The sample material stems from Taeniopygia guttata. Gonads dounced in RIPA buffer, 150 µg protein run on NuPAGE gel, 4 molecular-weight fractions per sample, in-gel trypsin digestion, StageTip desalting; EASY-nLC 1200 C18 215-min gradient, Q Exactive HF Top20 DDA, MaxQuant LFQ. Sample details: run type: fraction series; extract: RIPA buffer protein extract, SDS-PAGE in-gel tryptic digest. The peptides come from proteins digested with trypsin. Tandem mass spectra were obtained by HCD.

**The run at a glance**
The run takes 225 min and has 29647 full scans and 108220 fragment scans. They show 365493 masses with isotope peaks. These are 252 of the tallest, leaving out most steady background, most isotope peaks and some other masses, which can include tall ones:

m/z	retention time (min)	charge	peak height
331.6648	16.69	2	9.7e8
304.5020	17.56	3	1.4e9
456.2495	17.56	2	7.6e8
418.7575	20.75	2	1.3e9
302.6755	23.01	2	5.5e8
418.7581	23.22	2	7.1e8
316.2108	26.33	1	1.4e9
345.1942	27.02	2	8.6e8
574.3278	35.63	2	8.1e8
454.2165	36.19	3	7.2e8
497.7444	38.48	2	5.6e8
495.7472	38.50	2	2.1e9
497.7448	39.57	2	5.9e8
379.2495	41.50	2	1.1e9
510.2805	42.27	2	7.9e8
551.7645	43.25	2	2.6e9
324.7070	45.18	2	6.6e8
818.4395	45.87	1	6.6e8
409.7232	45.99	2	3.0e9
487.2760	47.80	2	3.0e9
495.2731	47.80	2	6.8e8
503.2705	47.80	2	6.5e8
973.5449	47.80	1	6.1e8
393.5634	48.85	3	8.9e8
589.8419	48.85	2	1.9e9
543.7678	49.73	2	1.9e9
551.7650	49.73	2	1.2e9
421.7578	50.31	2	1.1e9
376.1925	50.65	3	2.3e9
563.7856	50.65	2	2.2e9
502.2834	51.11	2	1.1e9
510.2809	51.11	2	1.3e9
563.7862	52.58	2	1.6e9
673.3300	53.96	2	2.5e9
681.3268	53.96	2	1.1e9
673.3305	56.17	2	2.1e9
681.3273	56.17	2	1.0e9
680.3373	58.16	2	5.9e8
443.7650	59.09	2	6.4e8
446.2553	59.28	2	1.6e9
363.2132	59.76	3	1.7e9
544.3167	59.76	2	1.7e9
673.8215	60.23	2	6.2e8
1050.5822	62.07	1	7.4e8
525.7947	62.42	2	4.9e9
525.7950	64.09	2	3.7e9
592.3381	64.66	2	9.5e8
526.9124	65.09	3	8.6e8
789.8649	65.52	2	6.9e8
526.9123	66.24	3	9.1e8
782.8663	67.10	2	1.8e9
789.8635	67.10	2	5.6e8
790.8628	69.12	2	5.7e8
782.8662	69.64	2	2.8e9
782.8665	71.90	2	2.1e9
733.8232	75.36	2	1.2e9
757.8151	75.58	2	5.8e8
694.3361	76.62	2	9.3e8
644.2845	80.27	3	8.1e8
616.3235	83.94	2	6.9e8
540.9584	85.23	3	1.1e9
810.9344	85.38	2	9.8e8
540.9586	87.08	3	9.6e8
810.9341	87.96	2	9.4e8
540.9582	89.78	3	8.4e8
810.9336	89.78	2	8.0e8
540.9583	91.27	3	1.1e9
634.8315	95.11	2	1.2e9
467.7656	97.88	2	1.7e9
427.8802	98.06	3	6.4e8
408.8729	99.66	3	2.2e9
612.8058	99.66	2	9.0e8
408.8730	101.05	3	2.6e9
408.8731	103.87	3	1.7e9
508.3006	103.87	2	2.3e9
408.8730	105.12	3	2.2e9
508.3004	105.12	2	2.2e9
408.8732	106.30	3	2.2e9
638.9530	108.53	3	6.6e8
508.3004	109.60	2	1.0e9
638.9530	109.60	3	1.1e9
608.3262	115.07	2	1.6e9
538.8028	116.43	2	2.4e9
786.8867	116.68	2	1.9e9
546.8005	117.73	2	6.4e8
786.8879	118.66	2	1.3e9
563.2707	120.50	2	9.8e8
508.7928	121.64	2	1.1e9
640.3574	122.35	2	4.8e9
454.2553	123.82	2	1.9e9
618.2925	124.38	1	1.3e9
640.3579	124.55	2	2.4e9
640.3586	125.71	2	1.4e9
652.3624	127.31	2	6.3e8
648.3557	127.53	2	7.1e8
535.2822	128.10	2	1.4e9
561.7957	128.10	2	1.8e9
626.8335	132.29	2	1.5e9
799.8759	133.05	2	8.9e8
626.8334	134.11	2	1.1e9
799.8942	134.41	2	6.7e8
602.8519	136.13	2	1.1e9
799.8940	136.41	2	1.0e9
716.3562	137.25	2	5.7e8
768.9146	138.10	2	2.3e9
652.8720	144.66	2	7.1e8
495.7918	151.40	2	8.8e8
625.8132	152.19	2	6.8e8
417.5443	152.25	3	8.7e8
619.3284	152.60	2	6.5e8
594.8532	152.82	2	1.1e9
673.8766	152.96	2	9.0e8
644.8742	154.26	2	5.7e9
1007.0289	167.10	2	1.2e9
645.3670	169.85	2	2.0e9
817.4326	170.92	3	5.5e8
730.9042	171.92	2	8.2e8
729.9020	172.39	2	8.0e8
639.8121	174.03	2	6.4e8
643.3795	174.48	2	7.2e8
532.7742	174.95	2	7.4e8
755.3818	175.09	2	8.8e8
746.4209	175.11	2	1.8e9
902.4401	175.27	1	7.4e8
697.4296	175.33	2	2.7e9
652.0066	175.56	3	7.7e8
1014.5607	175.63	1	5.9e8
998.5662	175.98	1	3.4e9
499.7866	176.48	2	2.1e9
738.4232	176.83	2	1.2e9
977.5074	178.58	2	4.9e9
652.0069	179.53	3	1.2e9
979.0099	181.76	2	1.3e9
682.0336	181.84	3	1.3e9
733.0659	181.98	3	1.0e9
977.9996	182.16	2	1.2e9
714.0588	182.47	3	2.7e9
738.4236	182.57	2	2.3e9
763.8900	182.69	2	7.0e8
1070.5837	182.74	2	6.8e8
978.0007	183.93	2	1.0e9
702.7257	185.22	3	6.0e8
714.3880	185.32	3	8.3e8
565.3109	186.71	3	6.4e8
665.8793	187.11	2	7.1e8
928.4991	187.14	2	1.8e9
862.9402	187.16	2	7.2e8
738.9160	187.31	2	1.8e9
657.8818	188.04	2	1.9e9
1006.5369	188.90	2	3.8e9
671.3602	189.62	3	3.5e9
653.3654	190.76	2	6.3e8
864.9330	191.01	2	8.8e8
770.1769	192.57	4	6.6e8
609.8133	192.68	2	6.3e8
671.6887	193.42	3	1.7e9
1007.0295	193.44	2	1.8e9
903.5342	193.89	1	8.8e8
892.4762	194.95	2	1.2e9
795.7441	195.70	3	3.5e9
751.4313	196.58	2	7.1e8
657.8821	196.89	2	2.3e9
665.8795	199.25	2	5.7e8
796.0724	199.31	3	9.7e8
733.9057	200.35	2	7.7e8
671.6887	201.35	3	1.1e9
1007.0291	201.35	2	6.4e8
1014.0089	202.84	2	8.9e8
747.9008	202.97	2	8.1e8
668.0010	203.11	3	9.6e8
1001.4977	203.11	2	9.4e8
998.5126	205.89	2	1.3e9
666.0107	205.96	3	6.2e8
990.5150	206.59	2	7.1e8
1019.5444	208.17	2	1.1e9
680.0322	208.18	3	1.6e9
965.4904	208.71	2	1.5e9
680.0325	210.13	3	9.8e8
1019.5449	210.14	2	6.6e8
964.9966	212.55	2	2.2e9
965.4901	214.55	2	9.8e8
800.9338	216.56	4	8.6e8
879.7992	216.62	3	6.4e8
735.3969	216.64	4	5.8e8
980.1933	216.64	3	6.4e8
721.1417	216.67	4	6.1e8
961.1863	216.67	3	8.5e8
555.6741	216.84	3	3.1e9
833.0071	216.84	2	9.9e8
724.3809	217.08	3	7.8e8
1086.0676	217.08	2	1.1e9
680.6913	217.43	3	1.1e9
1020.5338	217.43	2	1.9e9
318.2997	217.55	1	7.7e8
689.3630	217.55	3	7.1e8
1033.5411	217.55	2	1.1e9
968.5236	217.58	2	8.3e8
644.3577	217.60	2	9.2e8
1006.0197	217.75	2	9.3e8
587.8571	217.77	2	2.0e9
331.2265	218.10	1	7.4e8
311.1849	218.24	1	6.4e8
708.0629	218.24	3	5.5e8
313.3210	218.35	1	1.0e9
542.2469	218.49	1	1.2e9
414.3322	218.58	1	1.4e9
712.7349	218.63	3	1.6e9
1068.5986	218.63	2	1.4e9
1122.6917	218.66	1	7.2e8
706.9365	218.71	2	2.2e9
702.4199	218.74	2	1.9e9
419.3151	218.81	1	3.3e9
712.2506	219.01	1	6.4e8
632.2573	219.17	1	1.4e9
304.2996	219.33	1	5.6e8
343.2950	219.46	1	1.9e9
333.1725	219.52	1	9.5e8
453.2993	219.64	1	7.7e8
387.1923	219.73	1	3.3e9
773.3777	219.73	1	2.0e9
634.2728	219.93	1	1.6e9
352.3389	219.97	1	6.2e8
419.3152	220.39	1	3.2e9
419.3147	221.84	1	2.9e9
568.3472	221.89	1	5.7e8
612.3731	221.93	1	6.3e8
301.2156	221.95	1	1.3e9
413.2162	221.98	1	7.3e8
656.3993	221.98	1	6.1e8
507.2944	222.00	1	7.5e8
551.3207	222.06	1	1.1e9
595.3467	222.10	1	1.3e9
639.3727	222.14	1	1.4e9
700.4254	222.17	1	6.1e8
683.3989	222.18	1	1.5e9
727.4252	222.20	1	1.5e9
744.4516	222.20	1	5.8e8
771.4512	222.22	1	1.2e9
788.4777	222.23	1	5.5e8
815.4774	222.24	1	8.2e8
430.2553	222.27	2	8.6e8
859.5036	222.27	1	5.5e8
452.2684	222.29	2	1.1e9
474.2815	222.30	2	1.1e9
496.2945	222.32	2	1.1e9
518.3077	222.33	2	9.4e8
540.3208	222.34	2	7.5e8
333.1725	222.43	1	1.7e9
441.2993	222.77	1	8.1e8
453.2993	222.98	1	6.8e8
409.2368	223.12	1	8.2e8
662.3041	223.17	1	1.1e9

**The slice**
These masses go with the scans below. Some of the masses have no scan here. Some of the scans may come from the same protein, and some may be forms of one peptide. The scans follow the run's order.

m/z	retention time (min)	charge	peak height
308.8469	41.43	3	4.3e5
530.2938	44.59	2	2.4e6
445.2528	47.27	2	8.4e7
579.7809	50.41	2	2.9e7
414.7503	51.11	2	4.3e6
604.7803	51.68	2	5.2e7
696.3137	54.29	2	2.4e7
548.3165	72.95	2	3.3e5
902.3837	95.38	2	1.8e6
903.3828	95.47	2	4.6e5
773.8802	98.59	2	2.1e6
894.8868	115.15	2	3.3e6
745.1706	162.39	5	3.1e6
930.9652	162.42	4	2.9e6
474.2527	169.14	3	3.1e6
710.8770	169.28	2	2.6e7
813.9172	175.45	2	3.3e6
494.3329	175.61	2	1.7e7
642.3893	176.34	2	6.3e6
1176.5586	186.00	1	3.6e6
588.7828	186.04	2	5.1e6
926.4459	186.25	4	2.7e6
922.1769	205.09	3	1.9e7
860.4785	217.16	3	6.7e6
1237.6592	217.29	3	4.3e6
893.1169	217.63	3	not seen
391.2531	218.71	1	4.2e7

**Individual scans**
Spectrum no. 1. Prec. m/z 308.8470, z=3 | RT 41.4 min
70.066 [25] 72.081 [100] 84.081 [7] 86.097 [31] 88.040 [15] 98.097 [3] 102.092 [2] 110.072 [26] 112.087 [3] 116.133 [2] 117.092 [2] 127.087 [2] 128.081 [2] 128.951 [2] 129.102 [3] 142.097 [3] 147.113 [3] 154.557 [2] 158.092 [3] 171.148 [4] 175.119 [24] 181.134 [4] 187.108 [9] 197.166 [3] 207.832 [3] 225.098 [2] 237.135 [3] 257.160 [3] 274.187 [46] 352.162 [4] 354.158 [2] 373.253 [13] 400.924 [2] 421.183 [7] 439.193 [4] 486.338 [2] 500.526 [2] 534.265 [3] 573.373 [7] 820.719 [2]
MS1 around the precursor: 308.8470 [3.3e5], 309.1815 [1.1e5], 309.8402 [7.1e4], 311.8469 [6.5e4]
Peak annotations: immonium V (72.081), immonium L/I (86.097), a1 (88.040), immonium H (110.072), immonium R-NH3 (112.087), y1-NH3 (158.092), y1 (175.119), a2 (187.108), internal-HS (225.098), internal-VH (237.135), y2-NH3 (257.160), y2 (274.187), b3 (352.162), y3 (373.253), b4-H2O (421.183), b4 (439.193), y4 (486.338), b5-H2O (534.265), y5 (573.373)
Peptide call: DVHSLVVR [99%]
Protein: SPRY domain-containing protein 7 (B5FZQ9)

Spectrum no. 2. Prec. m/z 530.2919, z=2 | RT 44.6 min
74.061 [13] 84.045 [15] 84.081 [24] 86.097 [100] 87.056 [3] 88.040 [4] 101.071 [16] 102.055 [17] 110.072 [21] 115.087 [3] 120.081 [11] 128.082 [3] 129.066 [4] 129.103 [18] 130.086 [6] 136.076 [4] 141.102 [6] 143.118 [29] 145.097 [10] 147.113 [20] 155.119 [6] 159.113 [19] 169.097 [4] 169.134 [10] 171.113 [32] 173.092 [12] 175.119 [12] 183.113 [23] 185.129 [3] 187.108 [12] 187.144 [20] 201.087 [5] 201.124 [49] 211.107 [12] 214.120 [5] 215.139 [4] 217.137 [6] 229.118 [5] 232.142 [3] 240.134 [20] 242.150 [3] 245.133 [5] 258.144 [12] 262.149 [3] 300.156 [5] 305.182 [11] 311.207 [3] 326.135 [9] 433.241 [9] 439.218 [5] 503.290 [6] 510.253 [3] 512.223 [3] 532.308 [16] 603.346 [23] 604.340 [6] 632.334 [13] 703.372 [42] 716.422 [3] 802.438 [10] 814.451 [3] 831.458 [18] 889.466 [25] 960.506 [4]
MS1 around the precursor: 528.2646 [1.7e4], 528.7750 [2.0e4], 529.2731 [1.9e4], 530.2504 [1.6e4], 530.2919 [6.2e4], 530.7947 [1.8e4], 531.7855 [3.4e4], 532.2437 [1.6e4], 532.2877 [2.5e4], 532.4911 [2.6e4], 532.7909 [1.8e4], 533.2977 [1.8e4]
Peak annotations: immonium E-H2O (84.045), immonium L/I (86.097), immonium Q (101.071), immonium E (102.055), a2 (143.118), b2 (171.113), y1 (175.119), b3-H2O (240.134), b3 (258.144), y2 (262.149), internal-VAE (300.156), y4 (503.290), y5 (632.334), y6 (703.372), y7 (802.438), y8 (889.466), y9 (960.506)
Peptide call: VASVAELQSR [99%]
Protein: Trafficking protein particle complex subunit 5 (TRAPPC5, A0A674HIE0)

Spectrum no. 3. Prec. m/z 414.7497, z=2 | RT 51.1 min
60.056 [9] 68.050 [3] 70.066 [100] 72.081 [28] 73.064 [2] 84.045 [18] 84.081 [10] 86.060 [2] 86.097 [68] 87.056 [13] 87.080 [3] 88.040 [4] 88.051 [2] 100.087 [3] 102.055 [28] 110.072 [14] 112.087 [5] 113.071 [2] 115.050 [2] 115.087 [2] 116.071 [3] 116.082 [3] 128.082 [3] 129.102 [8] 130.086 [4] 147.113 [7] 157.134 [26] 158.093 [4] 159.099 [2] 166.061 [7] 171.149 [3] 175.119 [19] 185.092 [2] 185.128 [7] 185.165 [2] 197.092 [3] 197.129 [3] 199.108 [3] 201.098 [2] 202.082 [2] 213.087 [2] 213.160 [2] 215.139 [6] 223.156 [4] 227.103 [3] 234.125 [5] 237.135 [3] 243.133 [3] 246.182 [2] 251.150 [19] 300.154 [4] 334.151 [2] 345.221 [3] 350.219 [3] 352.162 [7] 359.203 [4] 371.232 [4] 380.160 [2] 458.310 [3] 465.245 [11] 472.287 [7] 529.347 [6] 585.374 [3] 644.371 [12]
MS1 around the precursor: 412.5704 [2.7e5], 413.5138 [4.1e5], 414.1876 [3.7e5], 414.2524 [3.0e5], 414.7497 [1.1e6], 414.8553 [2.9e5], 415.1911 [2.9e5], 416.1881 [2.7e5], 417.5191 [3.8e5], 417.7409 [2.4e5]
Peak annotations: immonium V (72.081), immonium L/I (86.097), immonium D (88.040), immonium R-NH3 (112.087), a2 (157.134), y1-NH3 (158.093), y1 (175.119), b2 (185.128), b3 (300.154), y3 (345.221), y4 (458.310), y5 (529.347), y6 (644.371)
Peptide call: ALDALVAR [70%]; else none of these [30%]
Protein: Trafficking protein particle complex subunit 5 (TRAPPC5, A0A674HIE0), if the peptide is right

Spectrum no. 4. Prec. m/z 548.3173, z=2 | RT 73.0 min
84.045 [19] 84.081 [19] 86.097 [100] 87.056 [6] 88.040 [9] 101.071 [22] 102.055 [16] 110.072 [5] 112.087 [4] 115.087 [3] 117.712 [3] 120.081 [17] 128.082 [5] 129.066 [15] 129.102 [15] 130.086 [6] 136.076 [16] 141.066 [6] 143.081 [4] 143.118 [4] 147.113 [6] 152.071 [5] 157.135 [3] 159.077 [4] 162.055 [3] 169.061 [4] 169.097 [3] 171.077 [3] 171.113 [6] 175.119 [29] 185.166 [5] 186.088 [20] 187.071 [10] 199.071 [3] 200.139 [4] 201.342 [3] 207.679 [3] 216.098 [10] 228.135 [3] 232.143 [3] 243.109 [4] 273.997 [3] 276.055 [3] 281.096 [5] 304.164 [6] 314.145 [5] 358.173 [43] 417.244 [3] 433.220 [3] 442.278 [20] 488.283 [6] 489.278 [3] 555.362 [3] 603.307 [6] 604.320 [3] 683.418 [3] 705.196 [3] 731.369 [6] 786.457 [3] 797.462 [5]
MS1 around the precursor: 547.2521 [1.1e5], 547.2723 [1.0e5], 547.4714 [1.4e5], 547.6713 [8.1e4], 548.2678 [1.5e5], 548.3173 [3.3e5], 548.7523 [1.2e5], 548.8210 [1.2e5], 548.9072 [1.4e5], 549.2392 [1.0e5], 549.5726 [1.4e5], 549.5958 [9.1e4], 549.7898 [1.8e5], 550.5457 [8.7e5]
Peak annotations: immonium Q-NH3 (84.045), immonium L/I (86.097), immonium N (87.056), immonium Q (101.071), immonium R-NH3 (112.087), b2-NH3 (169.061), y1 (175.119), b2 (186.088), y2 (232.143), y4 (442.278), y5 (555.362), y6 (683.418), y7 (797.462)
Peptide call: ANLNQIPLGR [99%]
Protein: SPRY domain-containing protein 7 (B5FZQ9)

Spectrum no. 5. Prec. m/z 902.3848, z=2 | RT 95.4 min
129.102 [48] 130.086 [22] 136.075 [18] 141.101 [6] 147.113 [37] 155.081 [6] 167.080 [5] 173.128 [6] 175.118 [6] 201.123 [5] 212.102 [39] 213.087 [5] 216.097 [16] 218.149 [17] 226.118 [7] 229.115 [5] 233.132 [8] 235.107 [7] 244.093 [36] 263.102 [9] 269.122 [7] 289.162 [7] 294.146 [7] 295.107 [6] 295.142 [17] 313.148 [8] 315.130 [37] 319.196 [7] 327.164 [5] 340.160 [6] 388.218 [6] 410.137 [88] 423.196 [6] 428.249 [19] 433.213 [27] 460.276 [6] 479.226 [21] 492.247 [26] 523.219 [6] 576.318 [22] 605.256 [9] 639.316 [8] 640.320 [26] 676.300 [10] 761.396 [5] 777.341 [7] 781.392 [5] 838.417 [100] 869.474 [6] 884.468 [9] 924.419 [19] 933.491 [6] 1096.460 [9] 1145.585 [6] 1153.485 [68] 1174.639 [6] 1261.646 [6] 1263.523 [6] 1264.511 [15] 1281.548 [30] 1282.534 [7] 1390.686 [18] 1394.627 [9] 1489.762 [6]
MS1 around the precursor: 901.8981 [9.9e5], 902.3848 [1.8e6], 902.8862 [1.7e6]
Peak annotations: y1 (175.118), a2 (235.107), internal-AGD (244.093), b2 (263.102), y3 (289.162), b3 (410.137), y5 (433.213), b4 (523.219), y7 (605.256), y8 (676.300), y9 (777.341), y10 (924.419), y12 (1096.460), y13 (1153.485), y14-H2O (1263.523), y14-NH3 (1264.511), y14 (1281.548), y15 (1394.627)
Peptide call: DFM[+15.9949]IQGGDFTAGDGSGGR [99%]
Protein: Peptidyl-prolyl cis-trans isomerase (PPIC, B5KFI6)

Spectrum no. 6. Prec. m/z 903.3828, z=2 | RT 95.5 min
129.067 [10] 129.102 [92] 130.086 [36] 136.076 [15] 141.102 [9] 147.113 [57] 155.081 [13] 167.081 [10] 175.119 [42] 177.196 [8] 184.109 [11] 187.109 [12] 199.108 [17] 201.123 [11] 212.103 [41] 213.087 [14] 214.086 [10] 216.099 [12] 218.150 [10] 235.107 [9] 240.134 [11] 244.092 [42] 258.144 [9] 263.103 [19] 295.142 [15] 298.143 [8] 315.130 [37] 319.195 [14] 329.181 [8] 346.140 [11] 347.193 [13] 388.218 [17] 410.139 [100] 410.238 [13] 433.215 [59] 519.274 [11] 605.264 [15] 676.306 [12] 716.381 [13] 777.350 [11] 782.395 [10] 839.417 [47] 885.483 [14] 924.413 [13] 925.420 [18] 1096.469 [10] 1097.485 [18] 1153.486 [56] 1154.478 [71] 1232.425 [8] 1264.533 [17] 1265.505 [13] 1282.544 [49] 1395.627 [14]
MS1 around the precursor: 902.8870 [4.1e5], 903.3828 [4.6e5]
Peak annotations: y1 (175.119), a2 (235.107), internal-Q[+0.9840]GG (244.092), b2 (263.103), b3-CH4SO (346.140), b3 (410.139), y5 (433.215), y7 (605.264), y8 (676.306), y9 (777.350), y10 (924.413), y10 iso1 (925.420), y12 (1096.469), y13 (1153.486), y14-H2O (1264.533), y14-NH3 (1265.505), y14 (1282.544), y15 (1395.627)
Peptide call: DFM[+15.9949]IQ[+0.9840]GGDFTAGDGSGGR isolated at M+1 [85%]; else none of these [15%]
Protein: Peptidyl-prolyl cis-trans isomerase (PPIC, B5KFI6)

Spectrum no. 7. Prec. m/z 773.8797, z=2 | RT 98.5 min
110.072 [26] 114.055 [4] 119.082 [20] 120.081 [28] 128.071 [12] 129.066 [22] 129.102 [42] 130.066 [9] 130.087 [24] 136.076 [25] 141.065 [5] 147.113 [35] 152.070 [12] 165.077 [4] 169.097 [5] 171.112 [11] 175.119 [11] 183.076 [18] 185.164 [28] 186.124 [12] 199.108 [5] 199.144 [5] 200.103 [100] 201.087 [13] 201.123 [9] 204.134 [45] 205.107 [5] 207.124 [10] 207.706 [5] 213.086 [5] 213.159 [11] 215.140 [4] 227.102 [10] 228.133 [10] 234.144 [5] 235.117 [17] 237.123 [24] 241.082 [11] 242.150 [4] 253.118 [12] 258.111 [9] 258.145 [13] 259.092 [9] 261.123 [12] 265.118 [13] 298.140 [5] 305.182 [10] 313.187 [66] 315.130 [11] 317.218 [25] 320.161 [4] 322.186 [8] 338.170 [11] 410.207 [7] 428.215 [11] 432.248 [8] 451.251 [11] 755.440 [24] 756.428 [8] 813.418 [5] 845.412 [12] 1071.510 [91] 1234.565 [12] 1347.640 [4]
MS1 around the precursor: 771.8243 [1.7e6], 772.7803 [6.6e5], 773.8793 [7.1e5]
Peak annotations: immonium F (120.081), immonium Y (136.076), y1 (175.119), b2-NH3 (183.076), b2 (200.103), internal-PEA (298.140), b3 (313.187), y2 (322.186), y7 (845.412), y9 (1071.510), y10 (1234.565), y11 (1347.640)
Peptide call: AQLYPEAPPEEFR [80%]; else none of these [20%]
Protein: COMM domain-containing protein 1 (COMMD1, H0YVG3), if the peptide is right

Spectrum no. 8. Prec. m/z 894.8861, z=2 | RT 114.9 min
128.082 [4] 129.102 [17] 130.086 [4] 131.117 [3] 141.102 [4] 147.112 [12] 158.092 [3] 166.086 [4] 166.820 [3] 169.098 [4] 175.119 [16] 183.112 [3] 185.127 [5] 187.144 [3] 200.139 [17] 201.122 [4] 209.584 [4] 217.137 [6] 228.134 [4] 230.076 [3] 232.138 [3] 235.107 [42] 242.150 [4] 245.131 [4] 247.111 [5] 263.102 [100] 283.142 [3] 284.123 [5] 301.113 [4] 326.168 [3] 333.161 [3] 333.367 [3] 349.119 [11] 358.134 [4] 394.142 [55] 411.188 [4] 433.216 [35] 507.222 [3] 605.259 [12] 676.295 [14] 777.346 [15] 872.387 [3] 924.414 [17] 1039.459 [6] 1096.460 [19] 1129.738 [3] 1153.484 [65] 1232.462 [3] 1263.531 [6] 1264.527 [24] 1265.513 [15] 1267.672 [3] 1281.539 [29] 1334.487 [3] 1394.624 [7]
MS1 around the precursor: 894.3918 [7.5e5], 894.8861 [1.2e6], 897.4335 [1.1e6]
Peak annotations: y1-NH3 (158.092), y1 (175.119), internal-MI-CO (217.137), internal-GGD (230.076), y2 (232.138), a2 (235.107), internal-IQ (242.150), internal-MI (245.131), b2 (263.102), internal-AGDG (301.113), internal-QGGD (358.134), b3 (394.142), y5 (433.216), b4 (507.222), y7 (605.259), y8 (676.295), y9 (777.346), y10 (924.414), y12 (1096.460), y13 (1153.484), y14-H2O (1263.531), y14-NH3 (1264.527), y14 (1281.539), y15 (1394.624)
Peptide call: DFMIQGGDFTAGDGSGGR isolated at M+1 [99%]
Protein: Peptidyl-prolyl cis-trans isomerase (PPIC, B5KFI6)

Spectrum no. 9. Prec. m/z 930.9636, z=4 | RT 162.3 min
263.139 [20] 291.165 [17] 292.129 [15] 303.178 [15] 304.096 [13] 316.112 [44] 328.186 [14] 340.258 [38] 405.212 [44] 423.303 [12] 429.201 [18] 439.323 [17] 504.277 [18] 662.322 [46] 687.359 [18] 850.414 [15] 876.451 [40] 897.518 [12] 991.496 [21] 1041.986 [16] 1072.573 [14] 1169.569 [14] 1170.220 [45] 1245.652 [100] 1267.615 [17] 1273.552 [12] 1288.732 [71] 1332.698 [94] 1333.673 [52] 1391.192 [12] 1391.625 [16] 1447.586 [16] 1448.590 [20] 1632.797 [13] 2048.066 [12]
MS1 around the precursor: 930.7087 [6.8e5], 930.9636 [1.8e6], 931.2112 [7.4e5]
Peak annotations: y3 (291.165), internal-DGM (304.096), b3 (328.186), y4 (405.212), y5 (504.277), y8 (876.451), y9 (991.496), y18++ (1041.986), y31+++ (1169.569), b12 (1267.615), y24++ (1391.192)
Peptide call: VLDGMSVVHSIELQQTDEHDRPLQDC[+57.0215]VIVNSGK isolated at M+2 [90%]
Protein: Peptidyl-prolyl cis-trans isomerase (PPIC, B5KFI6)

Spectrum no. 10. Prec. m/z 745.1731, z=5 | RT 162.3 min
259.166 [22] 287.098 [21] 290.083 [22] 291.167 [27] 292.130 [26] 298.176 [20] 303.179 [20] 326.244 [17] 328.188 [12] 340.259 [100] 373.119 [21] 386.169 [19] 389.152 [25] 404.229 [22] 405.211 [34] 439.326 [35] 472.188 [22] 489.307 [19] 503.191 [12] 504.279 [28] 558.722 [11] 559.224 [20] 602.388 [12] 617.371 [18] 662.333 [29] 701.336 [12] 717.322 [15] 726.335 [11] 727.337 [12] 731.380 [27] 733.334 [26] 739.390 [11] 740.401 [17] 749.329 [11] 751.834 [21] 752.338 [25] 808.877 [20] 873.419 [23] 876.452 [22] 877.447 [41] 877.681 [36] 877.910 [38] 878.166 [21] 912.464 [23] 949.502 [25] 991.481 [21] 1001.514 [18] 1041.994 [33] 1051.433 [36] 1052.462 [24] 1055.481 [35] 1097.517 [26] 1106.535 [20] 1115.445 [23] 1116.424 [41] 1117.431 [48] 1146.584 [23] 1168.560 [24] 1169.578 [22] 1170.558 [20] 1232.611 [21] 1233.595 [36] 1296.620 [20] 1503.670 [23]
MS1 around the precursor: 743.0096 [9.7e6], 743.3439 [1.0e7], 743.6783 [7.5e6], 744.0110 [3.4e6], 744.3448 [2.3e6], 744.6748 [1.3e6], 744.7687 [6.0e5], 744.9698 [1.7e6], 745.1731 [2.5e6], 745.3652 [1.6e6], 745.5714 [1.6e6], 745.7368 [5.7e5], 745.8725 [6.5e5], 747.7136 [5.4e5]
Peak annotations: y3 (291.167), b3 (328.188), y4 (405.211), y5 (504.279), y6 (617.371), y8 (876.452), y9 (991.481), y18++ (1041.994), y19-NH3++ (1097.517), y31+++ (1169.578), y11 (1232.611)
Peptide call: VLDGMSVVHSIELQQTDEHDRPLQDC[+57.0215]VIVNSGK isolated at M+3 [70%]; else VLDGMSVVHSIELQQ[+0.9840]TDEHDRPLQDC[+57.0215]VIVNSGK isolated at M+2 [10%]; else none of these [20%]
A deamidated peptide is hard to tell from a heavier isotope of the unmodified one.
Protein: Peptidyl-prolyl cis-trans isomerase (PPIC, B5KFI6)

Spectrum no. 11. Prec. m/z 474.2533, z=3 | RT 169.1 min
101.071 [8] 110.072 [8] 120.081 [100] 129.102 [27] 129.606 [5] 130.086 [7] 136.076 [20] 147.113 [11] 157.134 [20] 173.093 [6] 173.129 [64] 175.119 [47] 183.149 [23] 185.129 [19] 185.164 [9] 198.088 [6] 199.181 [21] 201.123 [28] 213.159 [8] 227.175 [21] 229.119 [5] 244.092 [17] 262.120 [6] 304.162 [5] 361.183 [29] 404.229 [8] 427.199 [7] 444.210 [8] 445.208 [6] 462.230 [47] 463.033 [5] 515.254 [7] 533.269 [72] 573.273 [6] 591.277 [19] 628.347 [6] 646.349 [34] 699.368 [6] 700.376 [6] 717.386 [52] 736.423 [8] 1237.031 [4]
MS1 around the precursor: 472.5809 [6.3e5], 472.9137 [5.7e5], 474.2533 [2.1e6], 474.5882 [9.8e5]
Peak annotations: immonium F (120.081), internal-IA-CO (157.134), internal-AT (173.093), a2 (173.129), y1 (175.119), internal-IA (185.129), b2 (201.123), internal-VE (229.119), internal-EN (244.092), internal-NF (262.120), y2 (304.162), y3 (361.183), b4 (444.210), y4-NH3 (445.208), y4 (462.230), y5-H2O (515.254), y5 (533.269), b5-H2O (573.273), b5 (591.277), y6-H2O (628.347), y6 (646.349), y7 (717.386)
Peptide call: TVENFIALATGER [99%]
Protein: Peptidyl-prolyl cis-trans isomerase (PPIC, B5KFI6)

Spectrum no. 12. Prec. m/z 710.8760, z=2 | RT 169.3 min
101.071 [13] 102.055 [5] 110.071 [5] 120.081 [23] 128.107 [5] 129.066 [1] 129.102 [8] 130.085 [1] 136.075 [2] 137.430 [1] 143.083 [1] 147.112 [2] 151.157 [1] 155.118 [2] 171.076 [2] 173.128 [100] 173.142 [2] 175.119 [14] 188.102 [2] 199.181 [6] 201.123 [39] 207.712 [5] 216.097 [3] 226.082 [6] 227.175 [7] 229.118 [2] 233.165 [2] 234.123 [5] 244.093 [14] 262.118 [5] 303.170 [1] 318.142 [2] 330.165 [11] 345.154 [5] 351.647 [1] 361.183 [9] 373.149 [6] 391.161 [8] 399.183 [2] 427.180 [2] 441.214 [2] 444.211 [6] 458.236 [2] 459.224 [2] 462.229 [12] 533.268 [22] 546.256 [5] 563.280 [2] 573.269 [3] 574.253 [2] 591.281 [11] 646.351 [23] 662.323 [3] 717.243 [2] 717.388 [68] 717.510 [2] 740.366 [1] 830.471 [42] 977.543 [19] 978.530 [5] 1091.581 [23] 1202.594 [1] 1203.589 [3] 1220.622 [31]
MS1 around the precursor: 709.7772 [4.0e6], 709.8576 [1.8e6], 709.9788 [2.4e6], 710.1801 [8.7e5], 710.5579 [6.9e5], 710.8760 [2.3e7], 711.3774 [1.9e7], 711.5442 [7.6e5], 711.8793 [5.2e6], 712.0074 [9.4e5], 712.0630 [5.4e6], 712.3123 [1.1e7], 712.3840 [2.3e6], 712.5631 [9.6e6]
Same neutral mass as scan 11, in a different charge state and at about the same time. Recurring here: that scan's b4, b5, y1, y3, y4, y5, y6 and y7.
Peak annotations: immonium E (102.055), immonium F (120.081), a2 (173.128), y1 (175.119), b2 (201.123), internal-EN-CO (216.097), internal-EN-H2O (226.082), internal-VE (229.118), internal-NF-CO (234.123), internal-EN (244.093), internal-NF (262.118), b3 (330.165), y3 (361.183), internal-ENF-H2O (373.149), internal-ENF (391.161), b4-NH3 (427.180), b4 (444.211), y4 (462.229), y5 (533.268), a5 (563.280), b5-H2O (573.269), b5-NH3 (574.253), b5 (591.281), y6 (646.351), y7 (717.388), y8 (830.471), y9 (977.543), y10 (1091.581), y11-NH3 (1203.589), y11 (1220.622)
Peptide call: TVENFIALATGER [99%]
Protein: Peptidyl-prolyl cis-trans isomerase (PPIC, B5KFI6)

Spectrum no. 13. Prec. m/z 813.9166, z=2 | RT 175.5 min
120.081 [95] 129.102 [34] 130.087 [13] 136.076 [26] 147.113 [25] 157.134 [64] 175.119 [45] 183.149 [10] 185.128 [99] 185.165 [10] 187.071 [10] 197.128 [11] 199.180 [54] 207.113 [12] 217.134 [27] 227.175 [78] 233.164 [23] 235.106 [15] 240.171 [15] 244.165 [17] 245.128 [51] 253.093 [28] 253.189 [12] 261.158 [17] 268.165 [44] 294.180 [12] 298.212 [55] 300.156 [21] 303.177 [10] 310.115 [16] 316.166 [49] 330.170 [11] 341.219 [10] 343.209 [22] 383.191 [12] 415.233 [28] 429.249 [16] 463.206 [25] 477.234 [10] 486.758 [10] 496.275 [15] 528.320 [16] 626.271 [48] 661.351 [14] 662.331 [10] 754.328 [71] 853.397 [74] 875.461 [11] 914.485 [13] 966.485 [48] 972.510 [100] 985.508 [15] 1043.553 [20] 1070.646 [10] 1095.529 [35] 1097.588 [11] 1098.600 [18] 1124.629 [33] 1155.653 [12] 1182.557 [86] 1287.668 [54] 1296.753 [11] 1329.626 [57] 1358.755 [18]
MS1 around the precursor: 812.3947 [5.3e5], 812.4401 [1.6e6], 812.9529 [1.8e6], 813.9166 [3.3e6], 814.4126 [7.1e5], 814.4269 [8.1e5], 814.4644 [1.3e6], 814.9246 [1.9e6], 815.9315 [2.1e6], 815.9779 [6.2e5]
Peak annotations: immonium F (120.081), immonium Y (136.076), a2 (157.134), y1 (175.119), b2 (185.128), internal-LL-CO (199.180), internal-FS-CO (207.113), internal-LL (227.175), internal-LF-CO (233.164), internal-FS (235.106), internal-LF (261.158), b3 (298.212), y2 (303.177), internal-LVQ (341.219), y3 (463.206), internal-LFSE (477.234), y4 (626.271), b6 (661.351), y5 (754.328), y6 (853.397), y7 (966.485), y8 (1095.529), y9 (1182.557), y10 (1329.626)
Peptide call: ALLFSELVQYC[+57.0215]QR [99%]
Protein: Trafficking protein particle complex subunit 5 (TRAPPC5, A0A674HIE0)

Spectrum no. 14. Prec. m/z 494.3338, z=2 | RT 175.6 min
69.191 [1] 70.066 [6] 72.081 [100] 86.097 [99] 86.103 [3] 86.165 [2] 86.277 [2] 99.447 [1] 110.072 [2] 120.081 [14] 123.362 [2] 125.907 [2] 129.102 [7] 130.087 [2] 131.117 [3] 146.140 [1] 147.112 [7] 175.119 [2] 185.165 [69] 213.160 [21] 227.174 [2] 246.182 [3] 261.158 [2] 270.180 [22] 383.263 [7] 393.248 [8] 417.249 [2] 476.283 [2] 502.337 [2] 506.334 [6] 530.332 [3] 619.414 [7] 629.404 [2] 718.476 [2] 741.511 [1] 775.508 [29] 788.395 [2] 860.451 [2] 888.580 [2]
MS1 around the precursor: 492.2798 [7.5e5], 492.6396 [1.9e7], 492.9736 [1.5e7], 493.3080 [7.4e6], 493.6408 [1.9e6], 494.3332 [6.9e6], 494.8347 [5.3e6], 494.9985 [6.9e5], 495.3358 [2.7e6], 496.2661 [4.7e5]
Peak annotations: immonium V (72.081), immonium L/I (86.097), immonium F (120.081), y1-H2O (129.102), y1-NH3 (130.087), y1 (147.112), a2 (185.165), b2 (213.160), internal-LL (227.174), y2 (246.182), internal-LF (261.158), b3 (270.180), internal-LGVL (383.263), y3 (393.248), y4 (506.334), y5 (619.414), y6 (718.476), y7 (775.508), y8 (888.580)
Peptide call: VLGVLLFVK [99%]
Protein: Trafficking protein particle complex subunit 5 (TRAPPC5, A0A674HIE0)

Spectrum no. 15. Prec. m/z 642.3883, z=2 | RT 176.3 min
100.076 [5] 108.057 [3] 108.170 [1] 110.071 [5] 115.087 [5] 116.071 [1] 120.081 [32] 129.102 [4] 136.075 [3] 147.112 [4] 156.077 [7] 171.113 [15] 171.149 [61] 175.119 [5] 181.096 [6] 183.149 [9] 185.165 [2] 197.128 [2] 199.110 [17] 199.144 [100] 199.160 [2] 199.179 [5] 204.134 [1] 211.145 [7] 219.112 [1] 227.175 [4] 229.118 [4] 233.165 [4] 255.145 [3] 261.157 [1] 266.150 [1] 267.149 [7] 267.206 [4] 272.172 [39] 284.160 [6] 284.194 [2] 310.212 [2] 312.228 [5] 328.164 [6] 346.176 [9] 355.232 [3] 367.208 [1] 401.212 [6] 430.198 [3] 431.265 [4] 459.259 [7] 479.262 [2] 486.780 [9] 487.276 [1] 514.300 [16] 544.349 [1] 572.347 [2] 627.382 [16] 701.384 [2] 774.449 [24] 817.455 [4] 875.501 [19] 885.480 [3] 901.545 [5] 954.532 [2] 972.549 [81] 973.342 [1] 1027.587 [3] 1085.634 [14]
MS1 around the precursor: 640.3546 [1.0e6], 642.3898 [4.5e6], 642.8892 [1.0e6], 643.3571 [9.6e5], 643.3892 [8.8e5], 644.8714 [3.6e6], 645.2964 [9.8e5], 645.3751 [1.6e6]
Peak annotations: immonium F (120.081), a2 (171.149), y1 (175.119), internal-LP-CO (183.149), b2 (199.144), internal-IL-CO (199.179), internal-LP (211.145), internal-IL (227.175), internal-FI-CO (233.165), y2-NH3 (255.145), internal-FI (261.157), y2 (272.172), internal-VLP (310.212), b3 (312.228), internal-PTF-H2O (328.164), internal-PTF (346.176), y3 (401.212), internal-LPTF (459.259), y8++ (486.780), y4 (514.300), internal-PTFIL (572.347), y5 (627.382), internal-PTFILE (701.384), y6 (774.449), y7 (875.501), y8-H2O (954.532), y8 (972.549), y9 (1085.634)
Peptide call: VVLPTFILEPR [99%]
Protein: Oxysterol-binding protein (OSBPL5, A0A674GLX7)

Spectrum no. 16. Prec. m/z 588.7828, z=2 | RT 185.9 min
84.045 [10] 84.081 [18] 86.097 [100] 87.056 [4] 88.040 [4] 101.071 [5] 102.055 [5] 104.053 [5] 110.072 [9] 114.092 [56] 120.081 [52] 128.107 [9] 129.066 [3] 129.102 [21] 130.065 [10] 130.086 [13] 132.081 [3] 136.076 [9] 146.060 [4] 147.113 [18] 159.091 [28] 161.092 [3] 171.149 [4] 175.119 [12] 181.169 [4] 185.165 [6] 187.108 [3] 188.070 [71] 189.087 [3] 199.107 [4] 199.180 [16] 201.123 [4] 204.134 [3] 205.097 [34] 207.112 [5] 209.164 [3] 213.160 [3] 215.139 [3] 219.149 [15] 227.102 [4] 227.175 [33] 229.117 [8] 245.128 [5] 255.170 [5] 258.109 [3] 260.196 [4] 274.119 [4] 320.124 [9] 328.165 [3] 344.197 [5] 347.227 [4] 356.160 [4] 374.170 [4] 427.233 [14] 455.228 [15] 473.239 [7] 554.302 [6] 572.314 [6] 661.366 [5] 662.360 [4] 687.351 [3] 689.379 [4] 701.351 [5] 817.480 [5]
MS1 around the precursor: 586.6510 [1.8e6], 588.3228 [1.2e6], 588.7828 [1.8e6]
Peak annotations: immonium E-H2O (84.045), immonium D (88.040), a1 (102.055), immonium F (120.081), immonium W (159.091), a2 (199.107), y1 (205.097), b2 (227.102), y2 (320.124), internal-PFV (344.197), b3-H2O (356.160), b3 (374.170), b4-H2O (455.228), b4 (473.239), b5-H2O (554.302), b5 (572.314), b6 (701.351)
Peptide call: EPFVVEVGDW [99%]
Protein: Peptidyl-prolyl cis-trans isomerase (PPIC, B5KFI6)

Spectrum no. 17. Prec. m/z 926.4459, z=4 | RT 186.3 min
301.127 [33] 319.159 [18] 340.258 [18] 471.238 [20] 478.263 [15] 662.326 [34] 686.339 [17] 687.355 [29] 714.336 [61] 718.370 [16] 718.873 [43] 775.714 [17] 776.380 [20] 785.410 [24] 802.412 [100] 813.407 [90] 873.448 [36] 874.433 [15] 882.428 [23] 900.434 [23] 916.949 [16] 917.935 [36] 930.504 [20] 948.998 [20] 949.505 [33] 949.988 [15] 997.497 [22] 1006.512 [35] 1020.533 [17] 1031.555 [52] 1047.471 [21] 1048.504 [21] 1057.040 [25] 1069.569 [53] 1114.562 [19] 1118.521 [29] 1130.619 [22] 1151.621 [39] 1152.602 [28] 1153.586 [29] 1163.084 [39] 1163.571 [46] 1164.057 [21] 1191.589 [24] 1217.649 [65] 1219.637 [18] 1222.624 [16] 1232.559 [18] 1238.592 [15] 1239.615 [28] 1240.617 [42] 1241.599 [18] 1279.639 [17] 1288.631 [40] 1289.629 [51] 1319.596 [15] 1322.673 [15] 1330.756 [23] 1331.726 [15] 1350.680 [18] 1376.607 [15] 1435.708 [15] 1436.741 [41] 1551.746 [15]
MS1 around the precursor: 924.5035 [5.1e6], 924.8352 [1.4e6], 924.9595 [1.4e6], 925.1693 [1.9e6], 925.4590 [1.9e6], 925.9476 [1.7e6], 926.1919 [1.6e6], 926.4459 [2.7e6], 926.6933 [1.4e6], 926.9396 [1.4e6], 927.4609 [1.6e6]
Peak annotations: b2 (301.127), y3 (319.159), b4 (471.238), a6 (686.339), y6-H2O (687.355), b6 (714.336), y21+++ (775.714), a7 (785.410), y7 (802.412), b7 (813.407), b8-H2O (882.428), b8 (900.434), y8 (930.504), y17++ (948.998), y17++ iso1 (949.505), y18-H2O++ (997.497), y18++ (1006.512), y9 (1031.555), b9 (1047.471), y19-NH3++ (1048.504), y19++ (1057.040), y20++ (1114.562), b10 (1118.521), y10 (1130.619), y21++ (1163.084), y22++ (1191.589), y11 (1217.649), b11 (1232.559), b12 (1319.596), y12 (1330.756), b13 (1376.607)
Peptide call: HYGIGWVSM[+15.9949]ANSGPDTN[+0.9840]GSQFFISVTKPSWLDGK isolated at M+2 [90%]
Protein: Peptidyl-prolyl cis-trans isomerase (PPIC, B5KFI6)

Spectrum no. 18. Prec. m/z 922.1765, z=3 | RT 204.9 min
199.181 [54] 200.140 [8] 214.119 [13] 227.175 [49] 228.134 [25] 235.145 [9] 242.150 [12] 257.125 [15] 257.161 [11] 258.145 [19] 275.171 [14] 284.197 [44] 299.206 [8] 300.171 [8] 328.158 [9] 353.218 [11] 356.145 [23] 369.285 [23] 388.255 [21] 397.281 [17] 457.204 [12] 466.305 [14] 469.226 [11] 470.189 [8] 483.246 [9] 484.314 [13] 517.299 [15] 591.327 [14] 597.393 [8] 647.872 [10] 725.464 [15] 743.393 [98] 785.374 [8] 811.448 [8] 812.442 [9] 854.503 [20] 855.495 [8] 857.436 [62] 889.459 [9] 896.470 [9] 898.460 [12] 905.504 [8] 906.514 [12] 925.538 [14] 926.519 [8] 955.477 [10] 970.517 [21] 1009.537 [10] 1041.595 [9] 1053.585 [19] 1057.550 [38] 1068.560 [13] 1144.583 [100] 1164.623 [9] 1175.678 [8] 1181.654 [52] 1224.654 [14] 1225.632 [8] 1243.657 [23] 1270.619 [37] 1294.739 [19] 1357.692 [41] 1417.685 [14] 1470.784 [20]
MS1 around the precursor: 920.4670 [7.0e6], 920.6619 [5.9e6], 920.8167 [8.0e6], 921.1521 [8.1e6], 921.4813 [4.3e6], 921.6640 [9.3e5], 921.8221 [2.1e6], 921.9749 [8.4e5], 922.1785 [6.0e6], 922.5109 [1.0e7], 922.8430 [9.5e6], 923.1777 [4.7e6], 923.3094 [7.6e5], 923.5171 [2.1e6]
Peak annotations: y4-H2O++ (235.145), a3 (299.206), b11++ (591.327), b12++ (647.872), b16++ (896.470), b10 (1068.560), b11-NH3 (1164.623), b11 (1181.654), b12 (1294.739)
Peptide call: TPKIGQWVGTILLHSC[+57.0215]ELIERPSK isolated at M+2 [25%]; else none of these [75%]
Protein: Oxysterol-binding protein (OSBPL5, A0A674GLX7), if the peptide is right

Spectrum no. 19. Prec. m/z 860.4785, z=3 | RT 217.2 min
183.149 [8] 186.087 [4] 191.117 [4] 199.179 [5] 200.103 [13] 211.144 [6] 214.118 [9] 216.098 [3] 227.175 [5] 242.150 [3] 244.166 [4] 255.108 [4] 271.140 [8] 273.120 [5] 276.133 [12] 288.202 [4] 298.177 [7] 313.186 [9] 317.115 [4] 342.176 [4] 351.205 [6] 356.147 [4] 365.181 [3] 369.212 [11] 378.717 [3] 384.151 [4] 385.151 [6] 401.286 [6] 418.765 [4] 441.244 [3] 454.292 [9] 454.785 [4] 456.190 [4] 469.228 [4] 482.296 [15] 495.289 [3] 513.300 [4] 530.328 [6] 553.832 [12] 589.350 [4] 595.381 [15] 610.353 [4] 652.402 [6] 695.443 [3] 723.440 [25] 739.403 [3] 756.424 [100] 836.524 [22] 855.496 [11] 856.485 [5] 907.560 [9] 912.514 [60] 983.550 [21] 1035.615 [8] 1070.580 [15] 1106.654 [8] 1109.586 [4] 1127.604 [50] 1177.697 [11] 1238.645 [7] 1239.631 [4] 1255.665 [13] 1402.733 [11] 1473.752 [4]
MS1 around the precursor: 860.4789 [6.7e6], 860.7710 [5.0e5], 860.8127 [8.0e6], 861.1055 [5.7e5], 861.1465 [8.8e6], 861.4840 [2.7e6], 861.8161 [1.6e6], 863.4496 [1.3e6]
Peak annotations: a2 (183.149), internal-QG (186.087), internal-LL-CO (199.179), internal-AQ (200.103), b2 (211.144), internal-GSA (216.098), internal-LL (227.175), internal-LGA (242.150), internal-QGS-H2O (255.108), internal-AQA (271.140), internal-QGS (273.120), internal-FQ (276.133), y2 (288.202), b3 (298.177), internal-IAQ (313.186), internal-AQAA (342.176), b4-H2O (351.205), internal-PEE (356.147), b4 (369.212), y6++ (378.717), y3 (401.286), internal-PEEL (469.228), b5 (482.296), y4-NH3 (513.300), y4 (530.328), b6 (595.381), b7 (652.402), a8 (695.443), b8 (723.440), y6-NH3 (739.403), y6 (756.424), b9 (836.524), y7 (855.496), b10 (907.560), y8 (912.514), y9 (983.550), b11 (1035.615), y10 (1070.580), b12 (1106.654), y11-H2O (1109.586), y11 (1127.604), b13 (1177.697), y12-NH3 (1238.645), y12 (1255.665), y13 (1402.733)
Peptide call: PLSALLGAIAQAAFQGSAGVPEELLR [99%]
Protein: COMM domain-containing protein 1 (COMMD1, H0YVG3)

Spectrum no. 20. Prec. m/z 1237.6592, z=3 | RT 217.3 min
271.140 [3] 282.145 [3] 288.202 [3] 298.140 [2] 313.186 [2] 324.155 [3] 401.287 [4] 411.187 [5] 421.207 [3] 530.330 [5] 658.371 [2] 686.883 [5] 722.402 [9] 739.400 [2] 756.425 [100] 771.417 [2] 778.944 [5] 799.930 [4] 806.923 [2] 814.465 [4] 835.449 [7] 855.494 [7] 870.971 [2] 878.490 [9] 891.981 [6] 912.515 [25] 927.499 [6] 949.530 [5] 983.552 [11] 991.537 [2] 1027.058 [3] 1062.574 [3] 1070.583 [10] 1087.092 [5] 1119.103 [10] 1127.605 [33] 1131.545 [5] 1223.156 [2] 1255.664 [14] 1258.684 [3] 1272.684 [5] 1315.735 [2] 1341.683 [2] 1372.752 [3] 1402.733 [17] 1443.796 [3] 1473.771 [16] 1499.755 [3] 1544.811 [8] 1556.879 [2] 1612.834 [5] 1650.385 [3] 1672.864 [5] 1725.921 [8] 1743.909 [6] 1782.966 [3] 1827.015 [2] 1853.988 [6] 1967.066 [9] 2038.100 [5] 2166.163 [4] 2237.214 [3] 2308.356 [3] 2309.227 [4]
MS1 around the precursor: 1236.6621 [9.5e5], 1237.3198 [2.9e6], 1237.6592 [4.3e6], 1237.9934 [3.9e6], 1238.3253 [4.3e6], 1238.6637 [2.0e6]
Peak annotations: internal-AQA (271.140), y2 (288.202), internal-APE (298.140), internal-IAQ (313.186), internal-PEP (324.155), y3 (401.287), internal-PEPP (421.207), y4 (530.330), y6-NH3 (739.400), y6 (756.425), y7 (855.494), y8 (912.515), y9 (983.552), y10 (1070.583), y11 (1127.605), y12 (1255.664), y13 (1402.733), y14 (1473.771), y15 (1544.811), y33++ (1650.385), y16 (1672.864), y17 (1743.909), b24 (2309.227)
Peptide call: [+43.0058]-AAPEPPPEGSRPLSALLGAIAQAAFQGSAGVPEELLR [30%]; else none of these [70%]
Protein: COMM domain-containing protein 1 (COMMD1, H0YVG3), if the peptide is right

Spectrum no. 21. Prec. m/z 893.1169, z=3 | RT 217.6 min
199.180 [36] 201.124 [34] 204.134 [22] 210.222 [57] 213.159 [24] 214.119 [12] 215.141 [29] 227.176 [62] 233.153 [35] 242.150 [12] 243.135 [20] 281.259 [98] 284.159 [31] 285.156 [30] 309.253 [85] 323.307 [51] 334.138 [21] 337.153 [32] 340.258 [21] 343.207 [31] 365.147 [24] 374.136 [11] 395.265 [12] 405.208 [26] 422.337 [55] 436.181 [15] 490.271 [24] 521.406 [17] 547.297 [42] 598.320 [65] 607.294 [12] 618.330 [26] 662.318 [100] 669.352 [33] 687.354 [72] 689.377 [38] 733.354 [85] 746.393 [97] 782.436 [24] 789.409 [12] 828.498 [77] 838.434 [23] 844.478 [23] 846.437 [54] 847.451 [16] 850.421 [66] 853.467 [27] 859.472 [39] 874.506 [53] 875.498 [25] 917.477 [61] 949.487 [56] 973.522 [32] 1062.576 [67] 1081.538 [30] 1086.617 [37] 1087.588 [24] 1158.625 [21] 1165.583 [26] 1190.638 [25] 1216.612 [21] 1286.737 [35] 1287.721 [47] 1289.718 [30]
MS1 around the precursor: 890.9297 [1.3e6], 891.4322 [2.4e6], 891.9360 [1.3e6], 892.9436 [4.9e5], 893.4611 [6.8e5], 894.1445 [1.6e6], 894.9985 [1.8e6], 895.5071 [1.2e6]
Peak annotations: y3 (343.207), y4 (490.271), y5 (547.297), y6 (618.330), y7 (689.377), y8 (746.393), y9 (859.472), y12 (1158.625), y24-NH3++ (1165.583)
Peptide call: ENSSLNC[+57.0215]AAFAAGLLEAVLGAAGFPAR [90%]
Protein: Trafficking protein particle complex subunit 5 (TRAPPC5, A0A674HIE0)

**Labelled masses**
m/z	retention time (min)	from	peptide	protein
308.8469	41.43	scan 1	DVHSLVVR	SPRY domain-containing protein 7 (B5FZQ9)
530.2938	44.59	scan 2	VASVAELQSR	TRAPPC5
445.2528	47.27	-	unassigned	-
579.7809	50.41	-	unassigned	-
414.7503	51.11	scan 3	ALDALVAR (uncertain)	TRAPPC5, if the peptide is right
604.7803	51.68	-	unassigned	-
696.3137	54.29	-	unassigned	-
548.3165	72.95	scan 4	ANLNQIPLGR	SPRY domain-containing protein 7 (B5FZQ9)
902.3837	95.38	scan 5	DFM[+15.9949]IQGGDFTAGDGSGGR	PPIC
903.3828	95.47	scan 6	DFM[+15.9949]IQ[+0.9840]GGDFTAGDGSGGR isolated at M+1	PPIC
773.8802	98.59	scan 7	AQLYPEAPPEEFR (uncertain)	COMMD1, if the peptide is right
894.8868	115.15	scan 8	DFMIQGGDFTAGDGSGGR isolated at M+1	PPIC
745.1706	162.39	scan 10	VLDGMSVVHSIELQQTDEHDRPLQDC[+57.0215]VIVNSGK isolated at M+3 (uncertain)	PPIC
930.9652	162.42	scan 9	VLDGMSVVHSIELQQTDEHDRPLQDC[+57.0215]VIVNSGK isolated at M+2	PPIC
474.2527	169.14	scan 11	TVENFIALATGER	PPIC
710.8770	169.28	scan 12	TVENFIALATGER	PPIC
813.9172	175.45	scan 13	ALLFSELVQYC[+57.0215]QR	TRAPPC5
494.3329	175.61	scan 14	VLGVLLFVK	TRAPPC5
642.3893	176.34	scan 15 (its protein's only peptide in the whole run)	VVLPTFILEPR	OSBPL5 (rests on one peptide)
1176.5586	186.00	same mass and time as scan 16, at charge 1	EPFVVEVGDW	PPIC
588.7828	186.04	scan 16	EPFVVEVGDW	PPIC
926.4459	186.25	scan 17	HYGIGWVSM[+15.9949]ANSGPDTN[+0.9840]GSQFFISVTKPSWLDGK isolated at M+2	PPIC
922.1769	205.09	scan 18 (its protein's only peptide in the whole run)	TPKIGQWVGTILLHSC[+57.0215]ELIERPSK isolated at M+2 (only a guess)	OSBPL5, if the peptide is right (rests on one peptide)
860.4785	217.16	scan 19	PLSALLGAIAQAAFQGSAGVPEELLR	COMMD1
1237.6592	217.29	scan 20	[+43.0058]-AAPEPPPEGSRPLSALLGAIAQAAFQGSAGVPEELLR (only a guess)	COMMD1, if the peptide is right
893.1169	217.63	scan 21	ENSSLNC[+57.0215]AAFAAGLLEAVLGAAGFPAR	TRAPPC5
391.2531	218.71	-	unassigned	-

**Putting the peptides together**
- Scans 1 and 4: 2 peptides of SPRY domain-containing protein 7 (B5FZQ9). These scans cover residues 86-103 of its 196 residues.
- Scans 2, 13, 14 and 21: 4 peptides of Trafficking protein particle complex subunit 5 (TRAPPC5, A0A674HIE0). These scans cover residues 30-42, 44-53, 82-90 and 133-159 of its 188 residues. Scan 3 may belong here too.
- Scans 5, 6, 8, 9, 10, 11, 12, 16 and 17: 5 peptides of Peptidyl-prolyl cis-trans isomerase (PPIC, B5KFI6). These scans cover residues 60-72, 87-104, 120-153, 160-192 and 197-206 of its 206 residues.